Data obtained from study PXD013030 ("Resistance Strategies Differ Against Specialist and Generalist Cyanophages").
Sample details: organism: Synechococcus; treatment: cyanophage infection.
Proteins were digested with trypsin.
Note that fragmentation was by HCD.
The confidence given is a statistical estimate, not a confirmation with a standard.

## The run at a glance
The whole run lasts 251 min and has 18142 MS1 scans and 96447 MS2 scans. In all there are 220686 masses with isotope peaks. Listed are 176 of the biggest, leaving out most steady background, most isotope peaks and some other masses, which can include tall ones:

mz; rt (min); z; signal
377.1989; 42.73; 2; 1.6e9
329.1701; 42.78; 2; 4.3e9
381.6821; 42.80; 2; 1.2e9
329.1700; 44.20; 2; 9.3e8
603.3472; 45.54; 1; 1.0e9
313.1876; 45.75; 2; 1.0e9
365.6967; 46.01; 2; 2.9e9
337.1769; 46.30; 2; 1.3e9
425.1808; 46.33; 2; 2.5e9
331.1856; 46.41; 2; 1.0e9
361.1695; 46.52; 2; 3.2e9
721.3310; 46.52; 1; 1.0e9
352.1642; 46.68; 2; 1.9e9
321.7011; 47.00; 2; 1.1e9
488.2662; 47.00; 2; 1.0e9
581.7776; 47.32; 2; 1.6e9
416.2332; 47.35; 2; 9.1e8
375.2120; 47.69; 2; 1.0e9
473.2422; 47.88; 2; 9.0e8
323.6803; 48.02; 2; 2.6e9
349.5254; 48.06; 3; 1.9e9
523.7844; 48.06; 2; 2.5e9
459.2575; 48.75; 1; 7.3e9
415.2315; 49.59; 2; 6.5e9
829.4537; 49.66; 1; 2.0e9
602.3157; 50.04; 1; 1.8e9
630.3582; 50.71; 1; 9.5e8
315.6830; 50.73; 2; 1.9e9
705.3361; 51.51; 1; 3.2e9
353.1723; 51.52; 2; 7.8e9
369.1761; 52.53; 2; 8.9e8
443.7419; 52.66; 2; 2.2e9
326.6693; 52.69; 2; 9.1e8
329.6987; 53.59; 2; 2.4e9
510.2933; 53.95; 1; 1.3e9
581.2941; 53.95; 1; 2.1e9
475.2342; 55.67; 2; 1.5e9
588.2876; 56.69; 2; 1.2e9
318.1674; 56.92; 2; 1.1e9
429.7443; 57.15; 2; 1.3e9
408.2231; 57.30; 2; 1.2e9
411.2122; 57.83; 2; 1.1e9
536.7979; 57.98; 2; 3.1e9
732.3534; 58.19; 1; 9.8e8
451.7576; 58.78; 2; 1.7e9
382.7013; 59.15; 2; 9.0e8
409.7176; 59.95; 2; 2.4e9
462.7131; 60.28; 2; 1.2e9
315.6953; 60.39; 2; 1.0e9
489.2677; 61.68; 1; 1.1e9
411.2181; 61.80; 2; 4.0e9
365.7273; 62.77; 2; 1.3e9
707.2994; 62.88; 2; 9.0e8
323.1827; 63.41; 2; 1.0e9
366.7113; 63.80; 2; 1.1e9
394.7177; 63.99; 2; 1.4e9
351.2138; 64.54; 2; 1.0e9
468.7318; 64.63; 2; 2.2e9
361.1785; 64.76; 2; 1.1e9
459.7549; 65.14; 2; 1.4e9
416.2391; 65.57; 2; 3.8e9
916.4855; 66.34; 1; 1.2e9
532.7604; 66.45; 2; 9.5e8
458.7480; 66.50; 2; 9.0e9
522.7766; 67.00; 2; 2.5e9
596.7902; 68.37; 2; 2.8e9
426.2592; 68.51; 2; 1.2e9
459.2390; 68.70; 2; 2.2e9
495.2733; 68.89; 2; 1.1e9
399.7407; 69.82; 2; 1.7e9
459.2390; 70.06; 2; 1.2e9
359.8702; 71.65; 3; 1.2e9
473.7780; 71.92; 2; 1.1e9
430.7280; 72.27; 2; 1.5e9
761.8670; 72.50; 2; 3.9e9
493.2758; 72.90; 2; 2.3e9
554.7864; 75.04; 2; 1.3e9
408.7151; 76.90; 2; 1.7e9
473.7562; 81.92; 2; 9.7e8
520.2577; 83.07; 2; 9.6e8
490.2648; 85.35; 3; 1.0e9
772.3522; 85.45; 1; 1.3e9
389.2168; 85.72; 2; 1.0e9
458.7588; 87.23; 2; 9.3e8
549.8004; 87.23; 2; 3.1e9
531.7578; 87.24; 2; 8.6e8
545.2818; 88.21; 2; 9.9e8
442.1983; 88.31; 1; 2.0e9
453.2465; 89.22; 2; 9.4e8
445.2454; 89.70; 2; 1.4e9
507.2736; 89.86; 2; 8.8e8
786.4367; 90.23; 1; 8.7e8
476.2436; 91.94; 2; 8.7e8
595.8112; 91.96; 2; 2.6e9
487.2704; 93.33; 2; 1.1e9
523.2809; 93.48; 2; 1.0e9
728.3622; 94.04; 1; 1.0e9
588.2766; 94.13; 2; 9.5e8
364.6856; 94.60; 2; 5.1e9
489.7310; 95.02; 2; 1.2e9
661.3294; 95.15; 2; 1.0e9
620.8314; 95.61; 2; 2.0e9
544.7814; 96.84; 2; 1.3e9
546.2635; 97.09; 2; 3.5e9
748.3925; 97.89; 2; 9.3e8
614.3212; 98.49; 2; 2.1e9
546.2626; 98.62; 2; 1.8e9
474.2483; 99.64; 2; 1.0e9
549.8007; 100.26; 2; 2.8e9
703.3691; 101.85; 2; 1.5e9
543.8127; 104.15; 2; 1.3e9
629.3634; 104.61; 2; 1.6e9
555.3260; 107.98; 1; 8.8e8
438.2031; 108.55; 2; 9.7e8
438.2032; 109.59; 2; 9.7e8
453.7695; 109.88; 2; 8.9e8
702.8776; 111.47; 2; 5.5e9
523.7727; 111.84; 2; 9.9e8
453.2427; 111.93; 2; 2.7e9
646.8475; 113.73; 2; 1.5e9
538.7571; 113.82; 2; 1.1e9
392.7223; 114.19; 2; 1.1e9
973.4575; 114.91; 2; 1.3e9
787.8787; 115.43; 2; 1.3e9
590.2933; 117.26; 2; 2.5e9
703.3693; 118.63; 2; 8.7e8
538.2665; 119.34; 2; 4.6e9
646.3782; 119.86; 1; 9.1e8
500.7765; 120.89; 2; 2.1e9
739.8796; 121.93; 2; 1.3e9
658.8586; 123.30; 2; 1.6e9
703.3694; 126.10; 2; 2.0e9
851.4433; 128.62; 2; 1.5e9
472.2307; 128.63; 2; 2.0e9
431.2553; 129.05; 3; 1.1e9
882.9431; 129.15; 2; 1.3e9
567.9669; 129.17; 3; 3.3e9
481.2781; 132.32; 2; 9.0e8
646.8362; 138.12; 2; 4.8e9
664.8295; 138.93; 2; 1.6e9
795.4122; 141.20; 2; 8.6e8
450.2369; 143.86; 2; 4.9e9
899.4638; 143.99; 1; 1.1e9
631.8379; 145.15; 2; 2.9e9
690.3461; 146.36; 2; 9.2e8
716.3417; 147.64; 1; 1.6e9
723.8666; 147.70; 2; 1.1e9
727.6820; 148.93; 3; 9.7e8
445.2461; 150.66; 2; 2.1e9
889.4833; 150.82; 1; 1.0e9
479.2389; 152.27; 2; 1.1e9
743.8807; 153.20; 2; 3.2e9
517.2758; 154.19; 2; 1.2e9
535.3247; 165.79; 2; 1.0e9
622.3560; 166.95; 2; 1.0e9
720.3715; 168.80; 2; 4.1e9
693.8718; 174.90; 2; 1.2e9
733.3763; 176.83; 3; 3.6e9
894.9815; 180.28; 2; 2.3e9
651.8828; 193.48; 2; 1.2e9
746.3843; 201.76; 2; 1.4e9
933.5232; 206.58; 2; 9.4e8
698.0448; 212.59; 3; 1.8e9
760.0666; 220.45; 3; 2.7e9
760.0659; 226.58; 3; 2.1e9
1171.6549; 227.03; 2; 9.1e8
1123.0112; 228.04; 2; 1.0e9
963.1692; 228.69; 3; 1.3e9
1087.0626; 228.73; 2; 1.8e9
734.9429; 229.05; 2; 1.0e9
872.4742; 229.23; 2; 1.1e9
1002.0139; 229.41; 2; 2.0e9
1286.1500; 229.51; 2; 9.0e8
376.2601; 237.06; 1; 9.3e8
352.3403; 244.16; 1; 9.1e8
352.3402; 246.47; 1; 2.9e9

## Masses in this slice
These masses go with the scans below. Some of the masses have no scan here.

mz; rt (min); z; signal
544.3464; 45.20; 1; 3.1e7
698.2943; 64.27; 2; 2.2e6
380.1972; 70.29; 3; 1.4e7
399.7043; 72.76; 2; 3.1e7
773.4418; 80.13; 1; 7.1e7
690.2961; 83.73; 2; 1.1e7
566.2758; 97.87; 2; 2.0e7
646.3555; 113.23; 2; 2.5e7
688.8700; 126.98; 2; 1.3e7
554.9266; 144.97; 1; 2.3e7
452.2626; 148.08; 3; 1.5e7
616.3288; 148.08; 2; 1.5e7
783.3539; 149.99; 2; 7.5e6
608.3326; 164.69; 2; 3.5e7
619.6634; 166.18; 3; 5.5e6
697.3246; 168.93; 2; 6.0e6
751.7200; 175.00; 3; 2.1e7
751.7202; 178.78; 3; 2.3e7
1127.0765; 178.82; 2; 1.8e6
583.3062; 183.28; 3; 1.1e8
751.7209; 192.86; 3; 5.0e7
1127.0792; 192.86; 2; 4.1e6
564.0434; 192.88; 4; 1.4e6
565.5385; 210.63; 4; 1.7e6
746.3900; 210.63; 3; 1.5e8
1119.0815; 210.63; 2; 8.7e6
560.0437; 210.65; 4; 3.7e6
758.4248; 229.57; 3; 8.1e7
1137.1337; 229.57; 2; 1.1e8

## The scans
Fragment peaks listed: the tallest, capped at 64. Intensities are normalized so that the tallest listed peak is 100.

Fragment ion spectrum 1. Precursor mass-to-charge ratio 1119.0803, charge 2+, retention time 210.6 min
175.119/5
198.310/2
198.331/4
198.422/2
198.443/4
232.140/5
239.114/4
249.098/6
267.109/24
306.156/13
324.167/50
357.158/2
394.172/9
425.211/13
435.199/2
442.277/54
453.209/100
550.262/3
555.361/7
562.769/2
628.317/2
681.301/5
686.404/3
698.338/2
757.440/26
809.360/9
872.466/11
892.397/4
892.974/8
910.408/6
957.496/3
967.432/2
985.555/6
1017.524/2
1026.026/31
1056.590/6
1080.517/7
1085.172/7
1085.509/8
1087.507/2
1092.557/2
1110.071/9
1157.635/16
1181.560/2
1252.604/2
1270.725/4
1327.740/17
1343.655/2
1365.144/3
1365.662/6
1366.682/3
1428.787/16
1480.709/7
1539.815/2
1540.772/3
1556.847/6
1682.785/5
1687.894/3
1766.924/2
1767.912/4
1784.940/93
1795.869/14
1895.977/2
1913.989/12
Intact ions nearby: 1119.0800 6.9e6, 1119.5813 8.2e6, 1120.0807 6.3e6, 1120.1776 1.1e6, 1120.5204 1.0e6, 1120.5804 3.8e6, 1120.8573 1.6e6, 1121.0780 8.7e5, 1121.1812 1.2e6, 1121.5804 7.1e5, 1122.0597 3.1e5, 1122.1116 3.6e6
Putative peptide: SVHEPMQTGITAIDAMIPIGR
Reliability: 99%
Peak labels:
- 453.209: b4
- 1784.940: y17
- 442.277: y4
- 324.167: b3
- 1026.026: y19^2
- 757.440: y7
- 267.109: internal HE
- 1327.740: y13
- 1157.635: y11
- 1428.787: y14
- 1795.869: b17
- 306.156: b3-18
- 425.211: a4
- 1913.989: y18
- 872.466: y8
- 1110.071: precursor-18^2
- 809.360: b7
- 892.974: y17^2
- 1480.709: b14
- 555.361: y5
- 1080.517: b10
- 1556.847: y15
- 1056.590: y10
- 249.098: internal HE-18
- 985.555: y9
- 910.408: b8
- 175.119: y1
- 1682.785: b16
- 681.301: b6
- 232.140: y2
- 892.397: b8-18
- 1767.912: y17-17
- 1270.725: y12
- 239.114: internal HE-28
- 686.404: y6
- 957.496: y18^2
- 1687.894: y16
- 550.262: b5
- 1252.604: b12
- 967.432: b9
- 1181.560: b11
- 628.317: internal PMQTGI
- 357.158: internal PMQ
- 1766.924: y17-18
- 435.199: b4-18
- 1539.815: y15-17
- 1895.977: y18-18

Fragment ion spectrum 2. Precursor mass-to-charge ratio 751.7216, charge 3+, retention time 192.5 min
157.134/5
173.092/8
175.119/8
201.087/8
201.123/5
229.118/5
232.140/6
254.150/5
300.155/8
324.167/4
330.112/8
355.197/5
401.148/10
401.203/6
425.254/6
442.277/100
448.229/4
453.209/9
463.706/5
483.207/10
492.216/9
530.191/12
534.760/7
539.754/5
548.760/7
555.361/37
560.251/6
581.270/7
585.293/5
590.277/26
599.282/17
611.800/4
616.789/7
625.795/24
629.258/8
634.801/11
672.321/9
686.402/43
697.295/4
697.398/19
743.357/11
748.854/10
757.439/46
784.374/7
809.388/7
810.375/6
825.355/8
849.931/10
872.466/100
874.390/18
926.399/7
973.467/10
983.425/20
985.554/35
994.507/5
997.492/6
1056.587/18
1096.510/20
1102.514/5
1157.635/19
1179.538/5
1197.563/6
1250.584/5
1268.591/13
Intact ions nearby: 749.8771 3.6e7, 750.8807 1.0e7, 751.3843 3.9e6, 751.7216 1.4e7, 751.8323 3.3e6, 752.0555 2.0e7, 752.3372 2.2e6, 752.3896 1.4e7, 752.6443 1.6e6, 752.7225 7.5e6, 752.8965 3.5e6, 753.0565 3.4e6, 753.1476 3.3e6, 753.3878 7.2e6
Against scan 1, the neutral mass is about 16.00 Da heavier. Recurring here: scan 1's y4, y5, y6, y7, y8, y9, y10 and y11. Moved by the same mass: scan 1's b6 to 697.295, b7 to 825.355, b8 to 926.399, b9 to 983.425, b10 to 1096.510.
Putative peptide: SVHEPM(+15.99)QTGITAIDAMIPIGR
Reliability: 99%
Peak labels:
- 442.277: y4
- 872.466: y8
- 757.439: y7
- 686.402: y6
- 555.361: y5
- 985.554: y9
- 590.277: b11-18^2
- 625.795: b12-18^2
- 1096.510: b10
- 983.425: b9
- 1157.635: y11
- 1056.587: y10
- 599.282: b11^2
- 1268.591: b12
- 634.801: b12^2
- 483.207: b9-18^2
- 748.854: b14^2
- 453.209: b4
- 492.216: b9^2
- 825.355: b7
- 173.092: internal TA
- 300.155: internal AID
- 175.119: y1
- 926.399: b8
- 784.374: b15^2
- 548.760: b10^2
- 232.140: y2
- 425.254: y4-17
- 1197.563: b11
- 401.203: internal TAID
- 229.118: internal ID
- 1250.584: b12-18
- 1179.538: b11-18
- 539.754: b10-18^2
- 201.123: internal ID-28
- 463.706: b8^2
- 324.167: b3
- 697.295: b6

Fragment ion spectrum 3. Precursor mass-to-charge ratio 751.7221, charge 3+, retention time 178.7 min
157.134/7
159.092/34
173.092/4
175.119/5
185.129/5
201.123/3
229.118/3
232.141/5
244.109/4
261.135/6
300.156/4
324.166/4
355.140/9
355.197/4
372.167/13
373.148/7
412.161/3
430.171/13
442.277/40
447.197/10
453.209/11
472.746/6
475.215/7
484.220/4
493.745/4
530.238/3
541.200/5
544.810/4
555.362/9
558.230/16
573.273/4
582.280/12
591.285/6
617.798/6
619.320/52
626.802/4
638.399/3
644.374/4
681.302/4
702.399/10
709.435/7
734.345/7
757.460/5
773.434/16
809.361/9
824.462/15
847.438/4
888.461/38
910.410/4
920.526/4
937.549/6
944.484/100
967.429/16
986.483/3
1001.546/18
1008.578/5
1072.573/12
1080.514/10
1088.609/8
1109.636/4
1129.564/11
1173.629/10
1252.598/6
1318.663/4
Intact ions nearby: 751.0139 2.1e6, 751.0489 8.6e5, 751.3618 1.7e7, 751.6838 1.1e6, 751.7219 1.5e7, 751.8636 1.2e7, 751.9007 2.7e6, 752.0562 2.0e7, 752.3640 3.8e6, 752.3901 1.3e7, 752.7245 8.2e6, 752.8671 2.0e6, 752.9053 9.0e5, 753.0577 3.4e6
The same precursor as scan 2, but 14 min earlier. A modification may sit on another residue here, which would move the fragments between the two sites. Recurring here: that scan's b3, b4, y1, y2, y4 and y5.
Putative peptide: SVHEPMQTGITAIDAM(+15.99)IPIGR
Reliability: 99%
Peak labels:
- 442.277: y4
- 888.461: y8
- 1001.546: y9
- 773.434: y7
- 967.429: b9
- 824.462: y8-64
- 1072.573: y10
- 582.280: b11-18^2
- 453.209: b4
- 447.197: b8-17^2
- 1080.514: b10
- 1173.629: y11
- 702.399: y6
- 555.362: y5
- 809.361: b7
- 709.435: y7-64
- 157.134: internal AI-28
- 475.215: b9-18^2
- 937.549: y9-64
- 591.285: b11^2
- 617.798: b12-18^2
- 1252.598: b12
- 175.119: y1
- 232.141: y2
- 185.129: internal AI
- 1008.578: y10-64
- 1109.636: y11-64
- 300.156: internal AID
- 681.302: b6
- 910.410: b8
- 484.220: b9^2
- 324.166: b3
- 173.092: internal TA
- 626.802: b12^2
- 201.123: internal ID-28
- 229.118: internal ID
- 638.399: y6-64

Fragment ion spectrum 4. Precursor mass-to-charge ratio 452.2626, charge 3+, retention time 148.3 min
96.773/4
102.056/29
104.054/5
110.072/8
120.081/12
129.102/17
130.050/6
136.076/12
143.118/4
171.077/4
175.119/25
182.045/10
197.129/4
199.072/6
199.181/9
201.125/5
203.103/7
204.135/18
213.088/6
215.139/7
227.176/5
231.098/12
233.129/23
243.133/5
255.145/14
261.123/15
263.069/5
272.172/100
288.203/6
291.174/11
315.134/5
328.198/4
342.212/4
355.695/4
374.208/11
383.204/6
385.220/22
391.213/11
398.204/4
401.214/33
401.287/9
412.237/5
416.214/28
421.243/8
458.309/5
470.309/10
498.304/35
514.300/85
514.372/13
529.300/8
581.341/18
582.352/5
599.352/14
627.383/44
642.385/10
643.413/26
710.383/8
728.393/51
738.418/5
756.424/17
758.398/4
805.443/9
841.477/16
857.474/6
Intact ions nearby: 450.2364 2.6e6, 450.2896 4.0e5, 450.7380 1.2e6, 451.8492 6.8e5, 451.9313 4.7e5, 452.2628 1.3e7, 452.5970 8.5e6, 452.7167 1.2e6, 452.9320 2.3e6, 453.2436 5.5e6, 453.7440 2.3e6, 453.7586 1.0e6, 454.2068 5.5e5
Putative peptide: KGAAGITELLEPR
Reliability: 99%
Peak labels:
- 272.172: y2
- 514.300: y4
- 728.393: b8
- 627.383: y5
- 498.304: b6
- 401.214: y3
- 102.056: immonium E
- 175.119: y1
- 385.220: b5
- 581.341: b7-18
- 756.424: y6
- 841.477: b9
- 599.352: b7
- 255.145: y2-17
- 231.098: internal TE
- 291.174: b7-18^2
- 470.309: a6
- 199.181: internal LL-28
- 710.383: b8-18
- 421.243: b9^2
- 215.139: internal IT
- 203.103: internal TE-28
- 383.204: y3-18
- 857.474: y7
- 213.088: internal TE-18
- 738.418: y6-18
- 412.237: b9-18^2
- 227.176: internal LL
- 243.133: internal EL
- 197.129: internal IT-18
- 355.695: b8-18^2
- 328.198: b4

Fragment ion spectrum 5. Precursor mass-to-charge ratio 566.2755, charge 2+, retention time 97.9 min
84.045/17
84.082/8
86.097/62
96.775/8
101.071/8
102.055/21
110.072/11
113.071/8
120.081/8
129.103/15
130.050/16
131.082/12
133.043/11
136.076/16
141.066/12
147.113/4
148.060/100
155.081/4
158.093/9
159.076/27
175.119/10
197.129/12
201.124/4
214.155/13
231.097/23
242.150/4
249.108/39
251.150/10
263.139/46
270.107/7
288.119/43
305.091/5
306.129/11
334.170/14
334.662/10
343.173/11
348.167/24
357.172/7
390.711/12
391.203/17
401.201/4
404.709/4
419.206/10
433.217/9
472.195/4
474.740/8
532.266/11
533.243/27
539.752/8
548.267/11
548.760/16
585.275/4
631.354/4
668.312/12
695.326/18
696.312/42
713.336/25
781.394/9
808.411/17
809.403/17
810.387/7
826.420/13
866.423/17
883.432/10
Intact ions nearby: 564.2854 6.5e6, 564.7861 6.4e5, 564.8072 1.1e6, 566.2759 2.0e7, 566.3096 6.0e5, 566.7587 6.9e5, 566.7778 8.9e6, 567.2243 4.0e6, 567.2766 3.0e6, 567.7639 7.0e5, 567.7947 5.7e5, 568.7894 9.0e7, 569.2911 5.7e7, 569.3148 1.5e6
Putative peptide: QLGHNYIGTE
Reliability: 99%
Peak labels:
- 148.060: y1
- 86.097: immonium L/I
- 288.119: y3-18
- 696.312: y6
- 249.108: y2
- 533.243: b5-17
- 159.076: internal GT
- 713.336: b6
- 348.167: b6-18^2
- 231.097: y2-18
- 102.055: immonium E
- 695.326: b6-18
- 808.411: b7-18
- 866.423: b8-17
- 84.045: immonium E-18
- 136.076: immonium Y
- 130.050: y1-18
- 214.155: a2
- 826.420: b7
- 131.082: internal GT-28
- 141.066: internal GT-18
- 110.072: immonium H
- 306.129: y3
- 532.266: b5-18
- 433.217: b8-18^2
- 101.071: a1
- 357.172: b6^2
- 401.201: y4-18
- 472.195: internal GHNY
- 242.150: b2
- 404.709: b7-18^2

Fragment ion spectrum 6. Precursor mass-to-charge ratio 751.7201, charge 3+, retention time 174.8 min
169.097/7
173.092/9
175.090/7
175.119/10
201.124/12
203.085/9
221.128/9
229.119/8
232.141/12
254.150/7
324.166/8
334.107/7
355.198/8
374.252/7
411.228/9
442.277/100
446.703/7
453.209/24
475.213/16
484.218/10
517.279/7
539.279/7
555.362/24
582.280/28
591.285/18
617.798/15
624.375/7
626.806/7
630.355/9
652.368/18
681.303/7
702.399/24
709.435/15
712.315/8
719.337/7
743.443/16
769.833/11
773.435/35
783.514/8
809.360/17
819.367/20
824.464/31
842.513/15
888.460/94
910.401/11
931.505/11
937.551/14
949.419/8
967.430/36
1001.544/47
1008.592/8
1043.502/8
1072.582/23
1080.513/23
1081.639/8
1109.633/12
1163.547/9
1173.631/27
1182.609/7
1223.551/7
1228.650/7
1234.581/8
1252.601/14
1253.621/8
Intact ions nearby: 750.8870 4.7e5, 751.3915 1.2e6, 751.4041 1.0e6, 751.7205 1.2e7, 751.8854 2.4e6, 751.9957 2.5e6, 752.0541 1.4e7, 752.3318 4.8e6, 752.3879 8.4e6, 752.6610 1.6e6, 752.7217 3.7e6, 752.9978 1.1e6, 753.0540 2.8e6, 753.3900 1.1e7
Same precursor as scan 2, but 18 min earlier. A modification may sit on another residue here, which would move the fragments between the two sites. Shared peaks include that scan's b3, b4, y1, y2, y4 and y5.
Putative peptide: SVHEPMQTGITAIDAM(+15.99)IPIGR
Reliability: 99%
Peak labels:
- 442.277: y4
- 888.460: y8
- 1001.544: y9
- 967.430: b9
- 773.435: y7
- 824.464: y8-64
- 582.280: b11-18^2
- 1173.631: y11
- 702.399: y6
- 453.209: b4
- 555.362: y5
- 1072.582: y10
- 1080.513: b10
- 591.285: b11^2
- 809.360: b7
- 475.213: b9-18^2
- 709.435: y7-64
- 617.798: b12-18^2
- 1252.601: b12
- 937.551: y9-64
- 232.141: y2
- 1109.633: y11-64
- 201.124: internal ID-28
- 910.401: b8
- 484.218: b9^2
- 175.119: y1
- 173.092: internal TA
- 1163.547: b11-18
- 229.119: internal ID
- 324.166: b3
- 949.419: b9-18
- 1234.581: b12-18
- 446.703: b8-18^2
- 626.806: b12^2
- 334.107: internal DAM(+15.99)
- 169.097: b2-18
- 681.303: b6

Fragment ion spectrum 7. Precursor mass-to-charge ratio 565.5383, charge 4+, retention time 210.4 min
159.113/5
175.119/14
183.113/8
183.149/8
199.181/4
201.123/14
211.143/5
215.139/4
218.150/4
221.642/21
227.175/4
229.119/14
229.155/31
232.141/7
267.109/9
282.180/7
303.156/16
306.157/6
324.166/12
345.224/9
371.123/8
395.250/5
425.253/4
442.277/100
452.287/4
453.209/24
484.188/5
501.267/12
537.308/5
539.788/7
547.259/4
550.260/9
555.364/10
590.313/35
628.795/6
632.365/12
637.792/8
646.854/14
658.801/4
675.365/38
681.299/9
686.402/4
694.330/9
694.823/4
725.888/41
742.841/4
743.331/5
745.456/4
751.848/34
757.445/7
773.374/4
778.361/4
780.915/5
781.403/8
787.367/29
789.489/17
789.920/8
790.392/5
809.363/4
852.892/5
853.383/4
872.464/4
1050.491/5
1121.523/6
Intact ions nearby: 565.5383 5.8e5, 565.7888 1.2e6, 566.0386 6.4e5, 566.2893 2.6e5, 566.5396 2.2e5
Putative peptide: no confident match

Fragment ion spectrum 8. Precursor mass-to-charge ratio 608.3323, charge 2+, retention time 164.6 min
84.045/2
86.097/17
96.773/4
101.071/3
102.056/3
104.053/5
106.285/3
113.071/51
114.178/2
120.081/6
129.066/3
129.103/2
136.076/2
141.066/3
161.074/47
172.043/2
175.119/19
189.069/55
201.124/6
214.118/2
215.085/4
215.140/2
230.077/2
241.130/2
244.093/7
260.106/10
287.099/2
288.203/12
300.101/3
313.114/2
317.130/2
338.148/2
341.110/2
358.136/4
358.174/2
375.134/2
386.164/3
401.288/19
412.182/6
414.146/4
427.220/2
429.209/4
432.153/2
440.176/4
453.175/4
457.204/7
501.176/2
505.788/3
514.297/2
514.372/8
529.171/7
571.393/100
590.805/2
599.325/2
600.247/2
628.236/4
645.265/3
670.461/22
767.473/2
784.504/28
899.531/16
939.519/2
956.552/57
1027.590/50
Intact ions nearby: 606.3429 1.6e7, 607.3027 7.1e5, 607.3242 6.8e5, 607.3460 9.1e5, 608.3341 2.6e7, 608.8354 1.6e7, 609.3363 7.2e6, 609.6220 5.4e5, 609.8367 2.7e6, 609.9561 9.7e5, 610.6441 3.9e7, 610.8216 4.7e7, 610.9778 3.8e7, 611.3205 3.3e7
Putative peptide: GMAGDNVGLLLR
Reliability: 99%
Peak labels:
- 571.393: y5
- 956.552: y9
- 189.069: b2
- 1027.590: y10
- 161.074: a2
- 784.504: y7
- 670.461: y6
- 175.119: y1
- 401.288: y3
- 86.097: immonium L/I
- 899.531: y8
- 288.203: y2
- 260.106: b3
- 514.372: y4
- 244.093: internal AGD
- 529.171: b6-17
- 104.053: immonium M
- 628.236: b7-17
- 358.136: internal AGDN
- 414.146: b5-18
- 129.066: internal AG
- 386.164: internal GDNV
- 645.265: b7
- 101.071: internal AG-28
- 505.788: y10-17^2
- 230.077: internal DN
- 599.325: precursor-18^2
- 432.153: b5
- 939.519: y9-17
- 214.118: internal NV
- 767.473: y7-17
- 287.099: internal GDN
- 317.130: b4
- 375.134: internal MAGD
- 514.297: y10^2

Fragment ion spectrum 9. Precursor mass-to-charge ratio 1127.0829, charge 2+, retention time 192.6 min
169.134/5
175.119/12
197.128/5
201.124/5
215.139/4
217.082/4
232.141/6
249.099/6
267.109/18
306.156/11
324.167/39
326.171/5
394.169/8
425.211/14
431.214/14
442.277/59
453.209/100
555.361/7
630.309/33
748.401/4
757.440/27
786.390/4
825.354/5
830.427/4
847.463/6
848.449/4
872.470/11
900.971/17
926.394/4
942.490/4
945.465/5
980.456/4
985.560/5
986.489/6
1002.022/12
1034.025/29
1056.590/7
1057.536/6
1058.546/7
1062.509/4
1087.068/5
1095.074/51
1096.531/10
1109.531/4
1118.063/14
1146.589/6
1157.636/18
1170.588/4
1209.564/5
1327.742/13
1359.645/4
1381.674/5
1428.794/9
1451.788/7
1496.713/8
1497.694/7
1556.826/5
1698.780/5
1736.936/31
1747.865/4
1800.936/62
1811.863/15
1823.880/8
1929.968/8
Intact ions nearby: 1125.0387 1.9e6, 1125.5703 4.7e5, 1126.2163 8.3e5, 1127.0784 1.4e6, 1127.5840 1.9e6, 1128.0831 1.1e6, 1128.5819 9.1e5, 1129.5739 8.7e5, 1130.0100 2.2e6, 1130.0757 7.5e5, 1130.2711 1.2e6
Same neutral mass as scan 3, in a different charge state, but 14 min later. A modification may sit on another residue here, which would move the fragments between the two sites. Recurring here: scan 3's b3, b4, y1, y2, y4 and y5.
Putative peptide: SVHEPM(+15.99)QTGITAIDAMIPIGR
Reliability: 90%
Peak labels:
- 453.209: b4
- 1800.936: y17
- 442.277: y4
- 1095.074: precursor-64^2
- 324.167: b3
- 1736.936: y17-64
- 1034.025: y19^2
- 757.440: y7
- 1157.636: y11
- 267.109: internal HE
- 900.971: y17^2
- 1811.863: b17
- 1118.063: precursor-18^2
- 1327.742: y13
- 1002.022: y19-64^2
- 175.119: y1
- 306.156: b3-18
- 872.470: y8
- 1428.794: y14
- 1929.968: y18
- 1496.713: b14
- 555.361: y5
- 1056.590: y10
- 232.141: y2
- 249.099: internal HE-18
- 197.128: internal IT-18
- 1698.780: b16
- 985.560: y9
- 825.354: b7
- 1381.674: b13
- 926.394: b8
- 1747.865: b17-64
- 215.139: internal IT

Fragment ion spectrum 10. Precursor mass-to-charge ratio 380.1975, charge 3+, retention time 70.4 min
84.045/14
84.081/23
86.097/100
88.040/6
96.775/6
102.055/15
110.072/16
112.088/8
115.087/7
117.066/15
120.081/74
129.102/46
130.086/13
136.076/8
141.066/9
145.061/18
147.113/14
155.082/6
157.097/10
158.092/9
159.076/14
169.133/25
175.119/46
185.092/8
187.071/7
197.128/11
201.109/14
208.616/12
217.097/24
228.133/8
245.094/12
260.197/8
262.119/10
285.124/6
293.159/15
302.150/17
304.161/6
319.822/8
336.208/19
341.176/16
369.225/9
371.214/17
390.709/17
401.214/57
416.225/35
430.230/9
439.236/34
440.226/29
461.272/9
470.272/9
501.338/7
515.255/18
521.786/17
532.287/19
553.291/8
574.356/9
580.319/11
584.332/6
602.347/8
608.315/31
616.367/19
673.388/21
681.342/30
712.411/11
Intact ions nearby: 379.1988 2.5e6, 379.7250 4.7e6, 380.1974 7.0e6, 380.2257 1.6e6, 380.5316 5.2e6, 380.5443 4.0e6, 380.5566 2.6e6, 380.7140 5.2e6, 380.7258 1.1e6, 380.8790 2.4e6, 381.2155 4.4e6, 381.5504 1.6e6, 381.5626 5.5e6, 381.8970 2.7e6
Putative peptide: FNPVGAHPSGR
Reliability: 99%
Peak labels:
- 120.081: immonium F
- 175.119: y1
- 416.225: y4
- 439.236: y9^2
- 681.342: y7
- 440.226: b4-18
- 390.709: y8^2
- 110.072: immonium H
- 341.176: y7^2
- 293.159: y9^3
- 245.094: b2-17
- 208.616: y4^2
- 262.119: b2
- 158.092: y1-17
- 430.230: y9-18^2
- 112.088: immonium R-17
- 228.133: internal VGA

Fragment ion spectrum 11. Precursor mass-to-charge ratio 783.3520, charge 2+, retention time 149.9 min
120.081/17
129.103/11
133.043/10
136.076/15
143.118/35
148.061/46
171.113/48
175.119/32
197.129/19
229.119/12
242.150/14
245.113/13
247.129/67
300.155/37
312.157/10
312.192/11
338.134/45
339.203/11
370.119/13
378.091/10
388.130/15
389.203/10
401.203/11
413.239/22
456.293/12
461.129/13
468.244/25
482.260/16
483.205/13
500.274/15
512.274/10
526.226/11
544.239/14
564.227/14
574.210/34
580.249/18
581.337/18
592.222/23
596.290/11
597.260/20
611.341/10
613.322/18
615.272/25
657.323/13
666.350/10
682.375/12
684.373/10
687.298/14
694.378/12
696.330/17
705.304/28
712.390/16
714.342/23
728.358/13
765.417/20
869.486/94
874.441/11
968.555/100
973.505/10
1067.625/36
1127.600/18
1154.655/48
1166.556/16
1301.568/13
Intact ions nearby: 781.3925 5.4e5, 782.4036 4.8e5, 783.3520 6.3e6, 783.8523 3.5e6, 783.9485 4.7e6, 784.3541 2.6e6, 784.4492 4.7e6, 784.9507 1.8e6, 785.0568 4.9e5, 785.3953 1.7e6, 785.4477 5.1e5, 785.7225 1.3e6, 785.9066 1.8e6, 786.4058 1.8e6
Putative peptide: GC(+57.02)C(+57.02)TIIGGGDSVAAVE
Reliability: 90%
Peak labels:
- 247.129: y2
- 148.061: y1
- 300.155: y3-18
- 574.210: b5-18
- 705.304: b6
- 592.222: b5
- 687.298: b6-18
- 242.150: internal VAA
- 564.227: a5
- 461.129: b4-18
- 1301.568: b14-18
- 229.119: y2-18
- 389.203: y4
- 378.091: b3
- 133.043: immonium C(cam)

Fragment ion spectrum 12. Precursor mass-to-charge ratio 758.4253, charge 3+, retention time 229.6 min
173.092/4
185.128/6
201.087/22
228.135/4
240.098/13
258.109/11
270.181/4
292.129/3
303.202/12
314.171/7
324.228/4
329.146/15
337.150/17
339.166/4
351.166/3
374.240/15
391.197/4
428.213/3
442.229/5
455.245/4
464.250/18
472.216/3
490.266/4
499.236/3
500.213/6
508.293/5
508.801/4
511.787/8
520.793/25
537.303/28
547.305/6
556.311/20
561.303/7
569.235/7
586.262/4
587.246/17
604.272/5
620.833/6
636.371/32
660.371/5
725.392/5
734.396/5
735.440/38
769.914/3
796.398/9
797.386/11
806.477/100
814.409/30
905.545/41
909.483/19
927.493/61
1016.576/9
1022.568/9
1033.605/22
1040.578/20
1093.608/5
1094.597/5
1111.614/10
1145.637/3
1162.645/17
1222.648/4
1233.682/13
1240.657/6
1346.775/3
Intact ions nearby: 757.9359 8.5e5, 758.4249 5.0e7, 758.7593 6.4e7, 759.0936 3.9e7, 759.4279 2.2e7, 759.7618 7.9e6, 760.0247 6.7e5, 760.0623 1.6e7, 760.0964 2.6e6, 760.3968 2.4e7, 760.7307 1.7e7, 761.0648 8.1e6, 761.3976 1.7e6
Putative peptide: QP(+15.99)QFSPLILAEQVAVVYAGVK
Reliability: 45%
Peak labels:
- 806.477: y8
- 927.493: b8
- 905.545: y9
- 735.440: y7
- 636.371: y6
- 814.409: b7
- 537.303: y5
- 1033.605: y10
- 201.087: internal AE
- 1040.578: b9
- 909.483: b8-18
- 1162.645: y11
- 587.246: b5-17
- 374.240: y4
- 329.146: internal AEQ
- 240.098: internal EQ-18
- 1233.682: y12
- 303.202: y3
- 258.109: internal EQ
- 797.386: b7-17
- 1111.614: b10
- 1022.568: b9-18
- 1016.576: y19^2
- 796.398: b7-18
- 314.171: internal LAE
- 185.128: internal LA
- 1240.657: b11
- 500.213: b4-17
- 442.229: internal LAEQ
- 604.272: b5
- 1094.597: b10-17
- 1093.608: b10-18
- 173.092: internal AE-28
- 391.197: internal VYAG
- 228.135: internal QV
- 586.262: b5-18
- 1222.648: b11-18
- 270.181: internal VAV
- 324.228: internal PLI
- 428.213: internal AEQV
- 1346.775: y13
- 292.129: internal YAG

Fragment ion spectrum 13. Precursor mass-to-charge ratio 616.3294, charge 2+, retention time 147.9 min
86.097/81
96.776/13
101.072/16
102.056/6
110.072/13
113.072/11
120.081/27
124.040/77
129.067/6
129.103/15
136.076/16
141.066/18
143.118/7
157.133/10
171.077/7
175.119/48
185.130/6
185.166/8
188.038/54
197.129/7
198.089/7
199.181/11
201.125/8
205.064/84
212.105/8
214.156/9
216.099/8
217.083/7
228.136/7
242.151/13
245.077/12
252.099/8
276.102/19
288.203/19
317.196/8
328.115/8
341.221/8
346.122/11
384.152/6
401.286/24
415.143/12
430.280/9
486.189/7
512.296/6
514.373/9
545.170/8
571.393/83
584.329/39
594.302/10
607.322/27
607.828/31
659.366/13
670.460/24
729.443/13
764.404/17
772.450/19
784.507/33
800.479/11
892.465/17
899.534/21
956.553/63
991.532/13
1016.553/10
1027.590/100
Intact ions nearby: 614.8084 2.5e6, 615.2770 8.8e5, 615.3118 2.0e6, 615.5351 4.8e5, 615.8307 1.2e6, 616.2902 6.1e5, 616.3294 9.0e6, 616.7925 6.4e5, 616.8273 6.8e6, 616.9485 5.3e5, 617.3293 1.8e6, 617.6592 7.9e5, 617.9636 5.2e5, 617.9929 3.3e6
Compared with scan 8, the neutral mass is about 15.99 Da heavier. Shared peaks include scan 8's y3, y4, y5, y6, y7, y8, y9 and y10. Shifted by that mass: scan 8's b2 to 205.064, b3 to 276.102.
Putative peptide: GM(+15.99)AGDNVGLLLR
Reliability: 99%
Peak labels:
- 1027.590: y10
- 205.064: b2
- 571.393: y5
- 86.097: immonium L/I
- 956.553: y9
- 175.119: y1
- 584.329: precursor-64^2
- 784.507: y7
- 607.828: precursor-18^2+i
- 607.322: precursor-18^2
- 401.286: y3
- 670.460: y6
- 899.534: y8
- 288.203: y2
- 276.102: b3
- 141.066: b2-64
- 101.072: internal AG-28
- 514.373: y4
- 212.105: b3-64
- 545.170: b6-17
- 129.067: internal AG
- 384.152: b5-64

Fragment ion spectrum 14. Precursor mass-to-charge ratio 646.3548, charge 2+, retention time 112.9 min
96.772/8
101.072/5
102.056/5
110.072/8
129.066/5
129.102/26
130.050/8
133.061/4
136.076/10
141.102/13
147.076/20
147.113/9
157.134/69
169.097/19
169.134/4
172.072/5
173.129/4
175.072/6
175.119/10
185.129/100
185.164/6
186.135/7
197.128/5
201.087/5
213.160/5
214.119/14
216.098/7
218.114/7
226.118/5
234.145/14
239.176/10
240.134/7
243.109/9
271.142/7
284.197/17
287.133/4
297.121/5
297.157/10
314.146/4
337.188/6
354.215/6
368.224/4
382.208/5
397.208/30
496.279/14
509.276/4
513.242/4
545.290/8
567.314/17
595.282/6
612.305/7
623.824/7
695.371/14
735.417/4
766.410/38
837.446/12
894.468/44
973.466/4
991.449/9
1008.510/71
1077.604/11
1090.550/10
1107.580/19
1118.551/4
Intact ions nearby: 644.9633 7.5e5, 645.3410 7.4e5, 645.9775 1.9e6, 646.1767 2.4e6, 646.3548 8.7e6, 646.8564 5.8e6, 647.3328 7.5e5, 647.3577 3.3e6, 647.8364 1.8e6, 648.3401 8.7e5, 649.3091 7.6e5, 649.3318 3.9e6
Putative peptide: unassigned

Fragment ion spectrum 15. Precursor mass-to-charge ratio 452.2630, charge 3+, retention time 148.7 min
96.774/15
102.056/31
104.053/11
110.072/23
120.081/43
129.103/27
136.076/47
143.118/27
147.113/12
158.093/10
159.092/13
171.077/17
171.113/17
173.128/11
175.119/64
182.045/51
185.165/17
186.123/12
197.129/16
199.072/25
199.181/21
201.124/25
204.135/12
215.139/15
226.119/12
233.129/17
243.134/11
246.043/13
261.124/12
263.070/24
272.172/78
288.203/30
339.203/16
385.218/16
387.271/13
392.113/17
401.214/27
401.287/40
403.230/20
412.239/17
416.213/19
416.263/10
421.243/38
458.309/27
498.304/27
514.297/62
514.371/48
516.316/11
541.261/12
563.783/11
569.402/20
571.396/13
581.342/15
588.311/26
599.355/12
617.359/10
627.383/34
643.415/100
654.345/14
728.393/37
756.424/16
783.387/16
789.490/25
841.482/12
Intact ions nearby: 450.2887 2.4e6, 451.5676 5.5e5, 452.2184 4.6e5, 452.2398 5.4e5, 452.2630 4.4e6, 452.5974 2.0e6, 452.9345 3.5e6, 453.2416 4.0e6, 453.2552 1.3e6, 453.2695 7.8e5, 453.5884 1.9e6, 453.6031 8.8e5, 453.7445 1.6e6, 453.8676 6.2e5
Same precursor as scan 4 and at about the same time. The peaks in common include scan 4's b9, b9^2, y1, y2, y3, y4, y5 and y6.
Putative peptide: KGAAGITELLEPR
Reliability: 99%
Peak labels:
- 272.172: y2
- 175.119: y1
- 514.297: y4
- 421.243: b9^2
- 728.393: b8
- 627.383: y5
- 102.056: immonium E
- 498.304: b6
- 401.214: y3
- 412.239: b9-18^2
- 385.218: b5
- 756.424: y6
- 581.342: b7-18
- 599.355: b7
- 186.123: b2
- 841.482: b9
- 158.093: y1-17

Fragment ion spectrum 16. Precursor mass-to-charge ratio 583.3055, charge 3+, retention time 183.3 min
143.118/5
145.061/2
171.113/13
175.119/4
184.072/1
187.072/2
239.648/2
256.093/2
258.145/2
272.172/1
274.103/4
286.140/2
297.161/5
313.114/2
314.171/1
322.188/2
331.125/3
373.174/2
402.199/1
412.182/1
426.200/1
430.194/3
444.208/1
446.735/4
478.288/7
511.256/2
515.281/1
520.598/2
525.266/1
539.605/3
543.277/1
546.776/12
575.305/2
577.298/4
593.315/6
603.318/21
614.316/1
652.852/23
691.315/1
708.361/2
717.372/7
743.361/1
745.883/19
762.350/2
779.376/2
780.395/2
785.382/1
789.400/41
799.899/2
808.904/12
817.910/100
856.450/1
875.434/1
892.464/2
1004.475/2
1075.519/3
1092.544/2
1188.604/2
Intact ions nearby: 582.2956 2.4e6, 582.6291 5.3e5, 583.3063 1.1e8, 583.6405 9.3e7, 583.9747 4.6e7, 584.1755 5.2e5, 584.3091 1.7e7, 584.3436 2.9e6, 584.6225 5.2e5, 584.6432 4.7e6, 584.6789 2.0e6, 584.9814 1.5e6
Putative peptide: unidentified

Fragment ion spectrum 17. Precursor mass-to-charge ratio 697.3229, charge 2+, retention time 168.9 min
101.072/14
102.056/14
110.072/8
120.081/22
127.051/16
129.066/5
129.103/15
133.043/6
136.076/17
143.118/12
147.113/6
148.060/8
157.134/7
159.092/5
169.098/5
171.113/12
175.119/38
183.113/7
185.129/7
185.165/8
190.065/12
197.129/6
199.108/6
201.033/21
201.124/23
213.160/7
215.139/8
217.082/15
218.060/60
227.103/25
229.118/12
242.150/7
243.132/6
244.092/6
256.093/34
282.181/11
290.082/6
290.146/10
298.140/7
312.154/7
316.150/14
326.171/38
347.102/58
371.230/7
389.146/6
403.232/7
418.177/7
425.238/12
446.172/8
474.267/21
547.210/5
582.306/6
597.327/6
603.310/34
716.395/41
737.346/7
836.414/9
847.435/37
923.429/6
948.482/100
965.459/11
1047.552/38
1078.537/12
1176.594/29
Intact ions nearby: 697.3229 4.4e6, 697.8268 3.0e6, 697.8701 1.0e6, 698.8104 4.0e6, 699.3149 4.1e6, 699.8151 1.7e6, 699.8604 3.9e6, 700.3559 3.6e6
Putative peptide: GC(+57.02)EVTMIEALDR
Reliability: 90%
Peak labels:
- 948.482: y8
- 218.060: b2
- 347.102: b3
- 716.395: y6
- 1047.552: y9
- 175.119: y1
- 847.435: y7
- 603.310: y5
- 1176.594: y10
- 201.124: internal VT
- 474.267: y4
- 102.056: immonium E
- 190.065: a2
- 229.118: internal EV
- 290.146: y2
- 215.139: internal IE-28
- 446.172: b4
- 418.177: a4
- 157.134: internal AL-28
- 185.129: internal AL
- 403.232: y3
- 183.113: internal VT-18
- 243.132: internal IE
- 133.043: immonium C(cam)
- 290.082: internal C(+57.02)E

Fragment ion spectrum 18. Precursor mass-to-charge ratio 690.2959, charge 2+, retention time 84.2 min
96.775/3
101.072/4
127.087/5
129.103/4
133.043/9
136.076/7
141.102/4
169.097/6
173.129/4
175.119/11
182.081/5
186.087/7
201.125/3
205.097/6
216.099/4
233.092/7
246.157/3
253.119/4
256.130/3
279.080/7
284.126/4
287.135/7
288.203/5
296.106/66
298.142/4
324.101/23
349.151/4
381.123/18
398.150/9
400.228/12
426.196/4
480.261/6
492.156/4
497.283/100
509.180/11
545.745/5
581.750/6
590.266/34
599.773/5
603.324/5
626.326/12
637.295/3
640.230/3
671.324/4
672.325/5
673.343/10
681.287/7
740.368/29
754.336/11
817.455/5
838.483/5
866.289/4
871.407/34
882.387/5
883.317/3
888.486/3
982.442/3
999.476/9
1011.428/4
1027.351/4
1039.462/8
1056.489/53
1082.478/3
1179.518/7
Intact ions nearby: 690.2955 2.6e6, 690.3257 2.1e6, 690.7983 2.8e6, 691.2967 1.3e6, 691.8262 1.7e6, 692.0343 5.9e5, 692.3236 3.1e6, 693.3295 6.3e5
Putative peptide: C(+57.02)YGQMNEPPGAR
Reliability: 99%
Peak labels:
- 497.283: y5
- 296.106: a2
- 1056.489: y10
- 871.407: y8
- 740.368: y7
- 324.101: b2
- 381.123: b3
- 400.228: y4
- 626.326: y6
- 175.119: y1
- 509.180: b4
- 133.043: a1
- 999.476: y9
- 1039.462: y10-17
- 681.287: precursor-18^2
- 186.087: internal GQ
- 136.076: immonium Y
- 480.261: y5-17
- 101.072: immonium Q
- 866.289: b7-17
- 349.151: internal YGQ
- 492.156: b4-17
- 982.442: y9-17
- 883.317: b7
- 246.157: y2

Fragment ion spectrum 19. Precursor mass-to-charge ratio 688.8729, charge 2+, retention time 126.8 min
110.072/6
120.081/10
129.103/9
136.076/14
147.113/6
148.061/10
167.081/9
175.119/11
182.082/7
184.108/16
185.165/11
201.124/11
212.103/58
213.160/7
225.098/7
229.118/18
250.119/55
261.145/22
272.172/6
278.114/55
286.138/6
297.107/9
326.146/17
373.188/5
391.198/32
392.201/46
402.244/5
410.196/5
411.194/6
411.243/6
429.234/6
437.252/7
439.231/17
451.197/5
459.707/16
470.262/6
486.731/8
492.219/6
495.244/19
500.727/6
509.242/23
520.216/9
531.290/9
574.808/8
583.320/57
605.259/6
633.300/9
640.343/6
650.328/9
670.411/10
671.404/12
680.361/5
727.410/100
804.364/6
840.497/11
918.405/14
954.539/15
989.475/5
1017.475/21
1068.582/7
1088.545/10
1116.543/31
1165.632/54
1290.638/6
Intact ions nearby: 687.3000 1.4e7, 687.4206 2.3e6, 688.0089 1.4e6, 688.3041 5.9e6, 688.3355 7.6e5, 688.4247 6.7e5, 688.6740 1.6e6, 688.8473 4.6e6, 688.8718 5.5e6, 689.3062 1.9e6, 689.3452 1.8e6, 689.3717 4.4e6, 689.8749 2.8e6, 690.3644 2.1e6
Putative peptide: PNPNNLPVELNR
Reliability: 99%
Peak labels:
- 727.410: y6
- 212.103: b2
- 583.320: y10^2
- 1165.632: y10
- 326.146: internal NPN
- 439.231: internal PNNL
- 184.108: a2
- 954.539: y8
- 840.497: y7
- 175.119: y1
- 531.290: y4
- 650.328: b6
- 520.216: b5-17
- 633.300: b6-17
- 574.808: y10-17^2
- 1068.582: y9
- 640.343: y11^2
- 680.361: precursor-17^2
- 402.244: y3

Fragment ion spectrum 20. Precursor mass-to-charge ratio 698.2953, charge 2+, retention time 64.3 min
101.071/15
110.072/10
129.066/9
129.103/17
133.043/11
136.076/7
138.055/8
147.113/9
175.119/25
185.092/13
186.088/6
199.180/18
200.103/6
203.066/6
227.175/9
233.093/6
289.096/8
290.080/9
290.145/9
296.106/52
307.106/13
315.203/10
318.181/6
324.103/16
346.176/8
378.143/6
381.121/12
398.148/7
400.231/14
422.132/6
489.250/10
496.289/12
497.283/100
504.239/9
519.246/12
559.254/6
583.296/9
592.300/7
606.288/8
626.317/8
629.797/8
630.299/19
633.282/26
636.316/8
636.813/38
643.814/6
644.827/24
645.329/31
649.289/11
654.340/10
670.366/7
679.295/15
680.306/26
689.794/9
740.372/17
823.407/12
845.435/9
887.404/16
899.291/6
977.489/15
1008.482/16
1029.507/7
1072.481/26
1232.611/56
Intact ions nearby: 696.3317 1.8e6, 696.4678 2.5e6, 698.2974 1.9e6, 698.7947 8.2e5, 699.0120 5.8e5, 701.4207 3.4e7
Relative to scan 18, the neutral mass is about 16.00 Da heavier. Shared peaks include that scan's b2, b3, y1, y4, y5, y6 and y7. Moved by the same mass: scan 18's y8 to 887.404, y10 to 1072.481.
Putative peptide: C(+57.02)YGQM(+15.99)NEPPGAR
Reliability: 99%
Peak labels:
- 497.283: y5
- 296.106: a2
- 1072.481: y10
- 175.119: y1
- 740.372: y7
- 887.404: y8
- 1008.482: y10-64
- 324.103: b2
- 101.071: immonium Q
- 400.231: y4
- 381.121: b3
- 823.407: y8-64
- 133.043: a1
- 626.317: y6
- 136.076: immonium Y
- 899.291: b7

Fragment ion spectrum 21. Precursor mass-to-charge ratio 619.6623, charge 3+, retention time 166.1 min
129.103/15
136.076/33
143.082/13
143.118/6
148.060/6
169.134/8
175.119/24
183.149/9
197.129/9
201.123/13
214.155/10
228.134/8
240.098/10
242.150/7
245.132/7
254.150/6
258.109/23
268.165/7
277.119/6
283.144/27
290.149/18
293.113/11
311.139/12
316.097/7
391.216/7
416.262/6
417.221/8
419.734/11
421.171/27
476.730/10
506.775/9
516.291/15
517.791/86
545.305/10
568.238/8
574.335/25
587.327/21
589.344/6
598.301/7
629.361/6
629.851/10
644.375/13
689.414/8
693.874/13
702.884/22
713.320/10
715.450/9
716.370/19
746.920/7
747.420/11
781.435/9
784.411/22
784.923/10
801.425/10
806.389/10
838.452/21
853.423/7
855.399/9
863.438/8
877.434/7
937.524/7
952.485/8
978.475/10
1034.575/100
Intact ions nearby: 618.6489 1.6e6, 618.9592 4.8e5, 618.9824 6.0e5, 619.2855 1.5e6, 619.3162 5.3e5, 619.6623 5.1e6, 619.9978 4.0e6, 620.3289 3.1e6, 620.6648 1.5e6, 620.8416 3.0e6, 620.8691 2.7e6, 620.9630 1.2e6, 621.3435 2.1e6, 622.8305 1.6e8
Putative peptide: AAFYEQIPVGHVEAGLR
Reliability: 99%
Peak labels:
- 1034.575: y10
- 517.791: y10^2
- 136.076: immonium Y
- 283.144: internal FY-28
- 421.171: internal YEQ
- 574.335: y11^2
- 175.119: y1
- 258.109: internal EQ
- 784.411: y14^2
- 702.884: y13^2
- 838.452: y8
- 290.149: b3
- 644.375: y6
- 143.082: b2
- 693.874: y13-18^2
- 311.139: internal FY
- 419.734: y8^2
- 293.113: internal YE
- 545.305: y5
- 214.155: internal QI-28
- 629.851: y12-17^2
- 240.098: internal EQ-18
- 197.129: internal PV
- 781.435: y7
- 169.134: internal PV-28
- 568.238: internal FYEQ
- 242.150: internal QI
- 598.301: b11-18^2
- 937.524: y9
- 391.216: y7^2
- 629.361: y12-18^2
- 416.262: y4
- 254.150: internal PVG

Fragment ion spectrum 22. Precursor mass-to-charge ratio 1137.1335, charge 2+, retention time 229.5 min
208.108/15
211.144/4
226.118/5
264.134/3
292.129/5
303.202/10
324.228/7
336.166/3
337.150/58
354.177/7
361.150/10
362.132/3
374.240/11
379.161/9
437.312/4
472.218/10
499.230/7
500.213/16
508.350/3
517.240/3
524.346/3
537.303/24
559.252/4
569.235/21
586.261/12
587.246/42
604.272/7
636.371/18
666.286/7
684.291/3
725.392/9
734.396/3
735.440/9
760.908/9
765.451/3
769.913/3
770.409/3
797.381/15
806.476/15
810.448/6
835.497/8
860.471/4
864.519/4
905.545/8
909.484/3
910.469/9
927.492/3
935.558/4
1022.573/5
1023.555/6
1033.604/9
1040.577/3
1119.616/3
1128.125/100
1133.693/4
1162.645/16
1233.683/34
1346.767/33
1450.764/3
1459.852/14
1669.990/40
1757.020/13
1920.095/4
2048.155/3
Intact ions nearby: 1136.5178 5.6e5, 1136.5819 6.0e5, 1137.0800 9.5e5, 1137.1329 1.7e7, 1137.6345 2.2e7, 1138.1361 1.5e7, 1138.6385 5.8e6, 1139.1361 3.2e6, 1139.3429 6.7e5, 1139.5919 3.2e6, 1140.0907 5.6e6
Putative peptide: no reliable match

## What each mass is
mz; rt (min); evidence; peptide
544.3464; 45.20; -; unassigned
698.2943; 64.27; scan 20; C(+57.02)YGQM(+15.99)NEPPGAR
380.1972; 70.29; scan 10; FNPVGAHPSGR
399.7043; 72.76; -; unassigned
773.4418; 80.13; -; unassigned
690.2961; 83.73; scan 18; C(+57.02)YGQMNEPPGAR
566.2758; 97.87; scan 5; QLGHNYIGTE
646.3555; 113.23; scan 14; unassigned
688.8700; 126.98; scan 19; PNPNNLPVELNR
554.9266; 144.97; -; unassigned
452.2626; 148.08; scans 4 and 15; KGAAGITELLEPR
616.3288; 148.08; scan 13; GM(+15.99)AGDNVGLLLR
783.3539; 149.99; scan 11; GC(+57.02)C(+57.02)TIIGGGDSVAAVE
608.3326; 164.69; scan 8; GMAGDNVGLLLR
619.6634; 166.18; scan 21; AAFYEQIPVGHVEAGLR
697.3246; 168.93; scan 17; GC(+57.02)EVTMIEALDR
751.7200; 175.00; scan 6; SVHEPMQTGITAIDAM(+15.99)IPIGR
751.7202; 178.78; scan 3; SVHEPMQTGITAIDAM(+15.99)IPIGR
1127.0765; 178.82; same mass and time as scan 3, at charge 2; SVHEPMQTGITAIDAM(+15.99)IPIGR
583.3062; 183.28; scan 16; unassigned
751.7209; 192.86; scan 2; SVHEPM(+15.99)QTGITAIDAMIPIGR
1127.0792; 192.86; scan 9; SVHEPM(+15.99)QTGITAIDAMIPIGR
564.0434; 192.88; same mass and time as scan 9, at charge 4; SVHEPM(+15.99)QTGITAIDAMIPIGR
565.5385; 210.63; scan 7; unassigned
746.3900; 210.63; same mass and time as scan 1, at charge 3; SVHEPMQTGITAIDAMIPIGR
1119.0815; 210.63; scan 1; SVHEPMQTGITAIDAMIPIGR
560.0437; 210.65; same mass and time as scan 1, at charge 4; SVHEPMQTGITAIDAMIPIGR
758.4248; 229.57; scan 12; QP(+15.99)QFSPLILAEQVAVVYAGVK (only a guess)
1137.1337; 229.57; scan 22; unassigned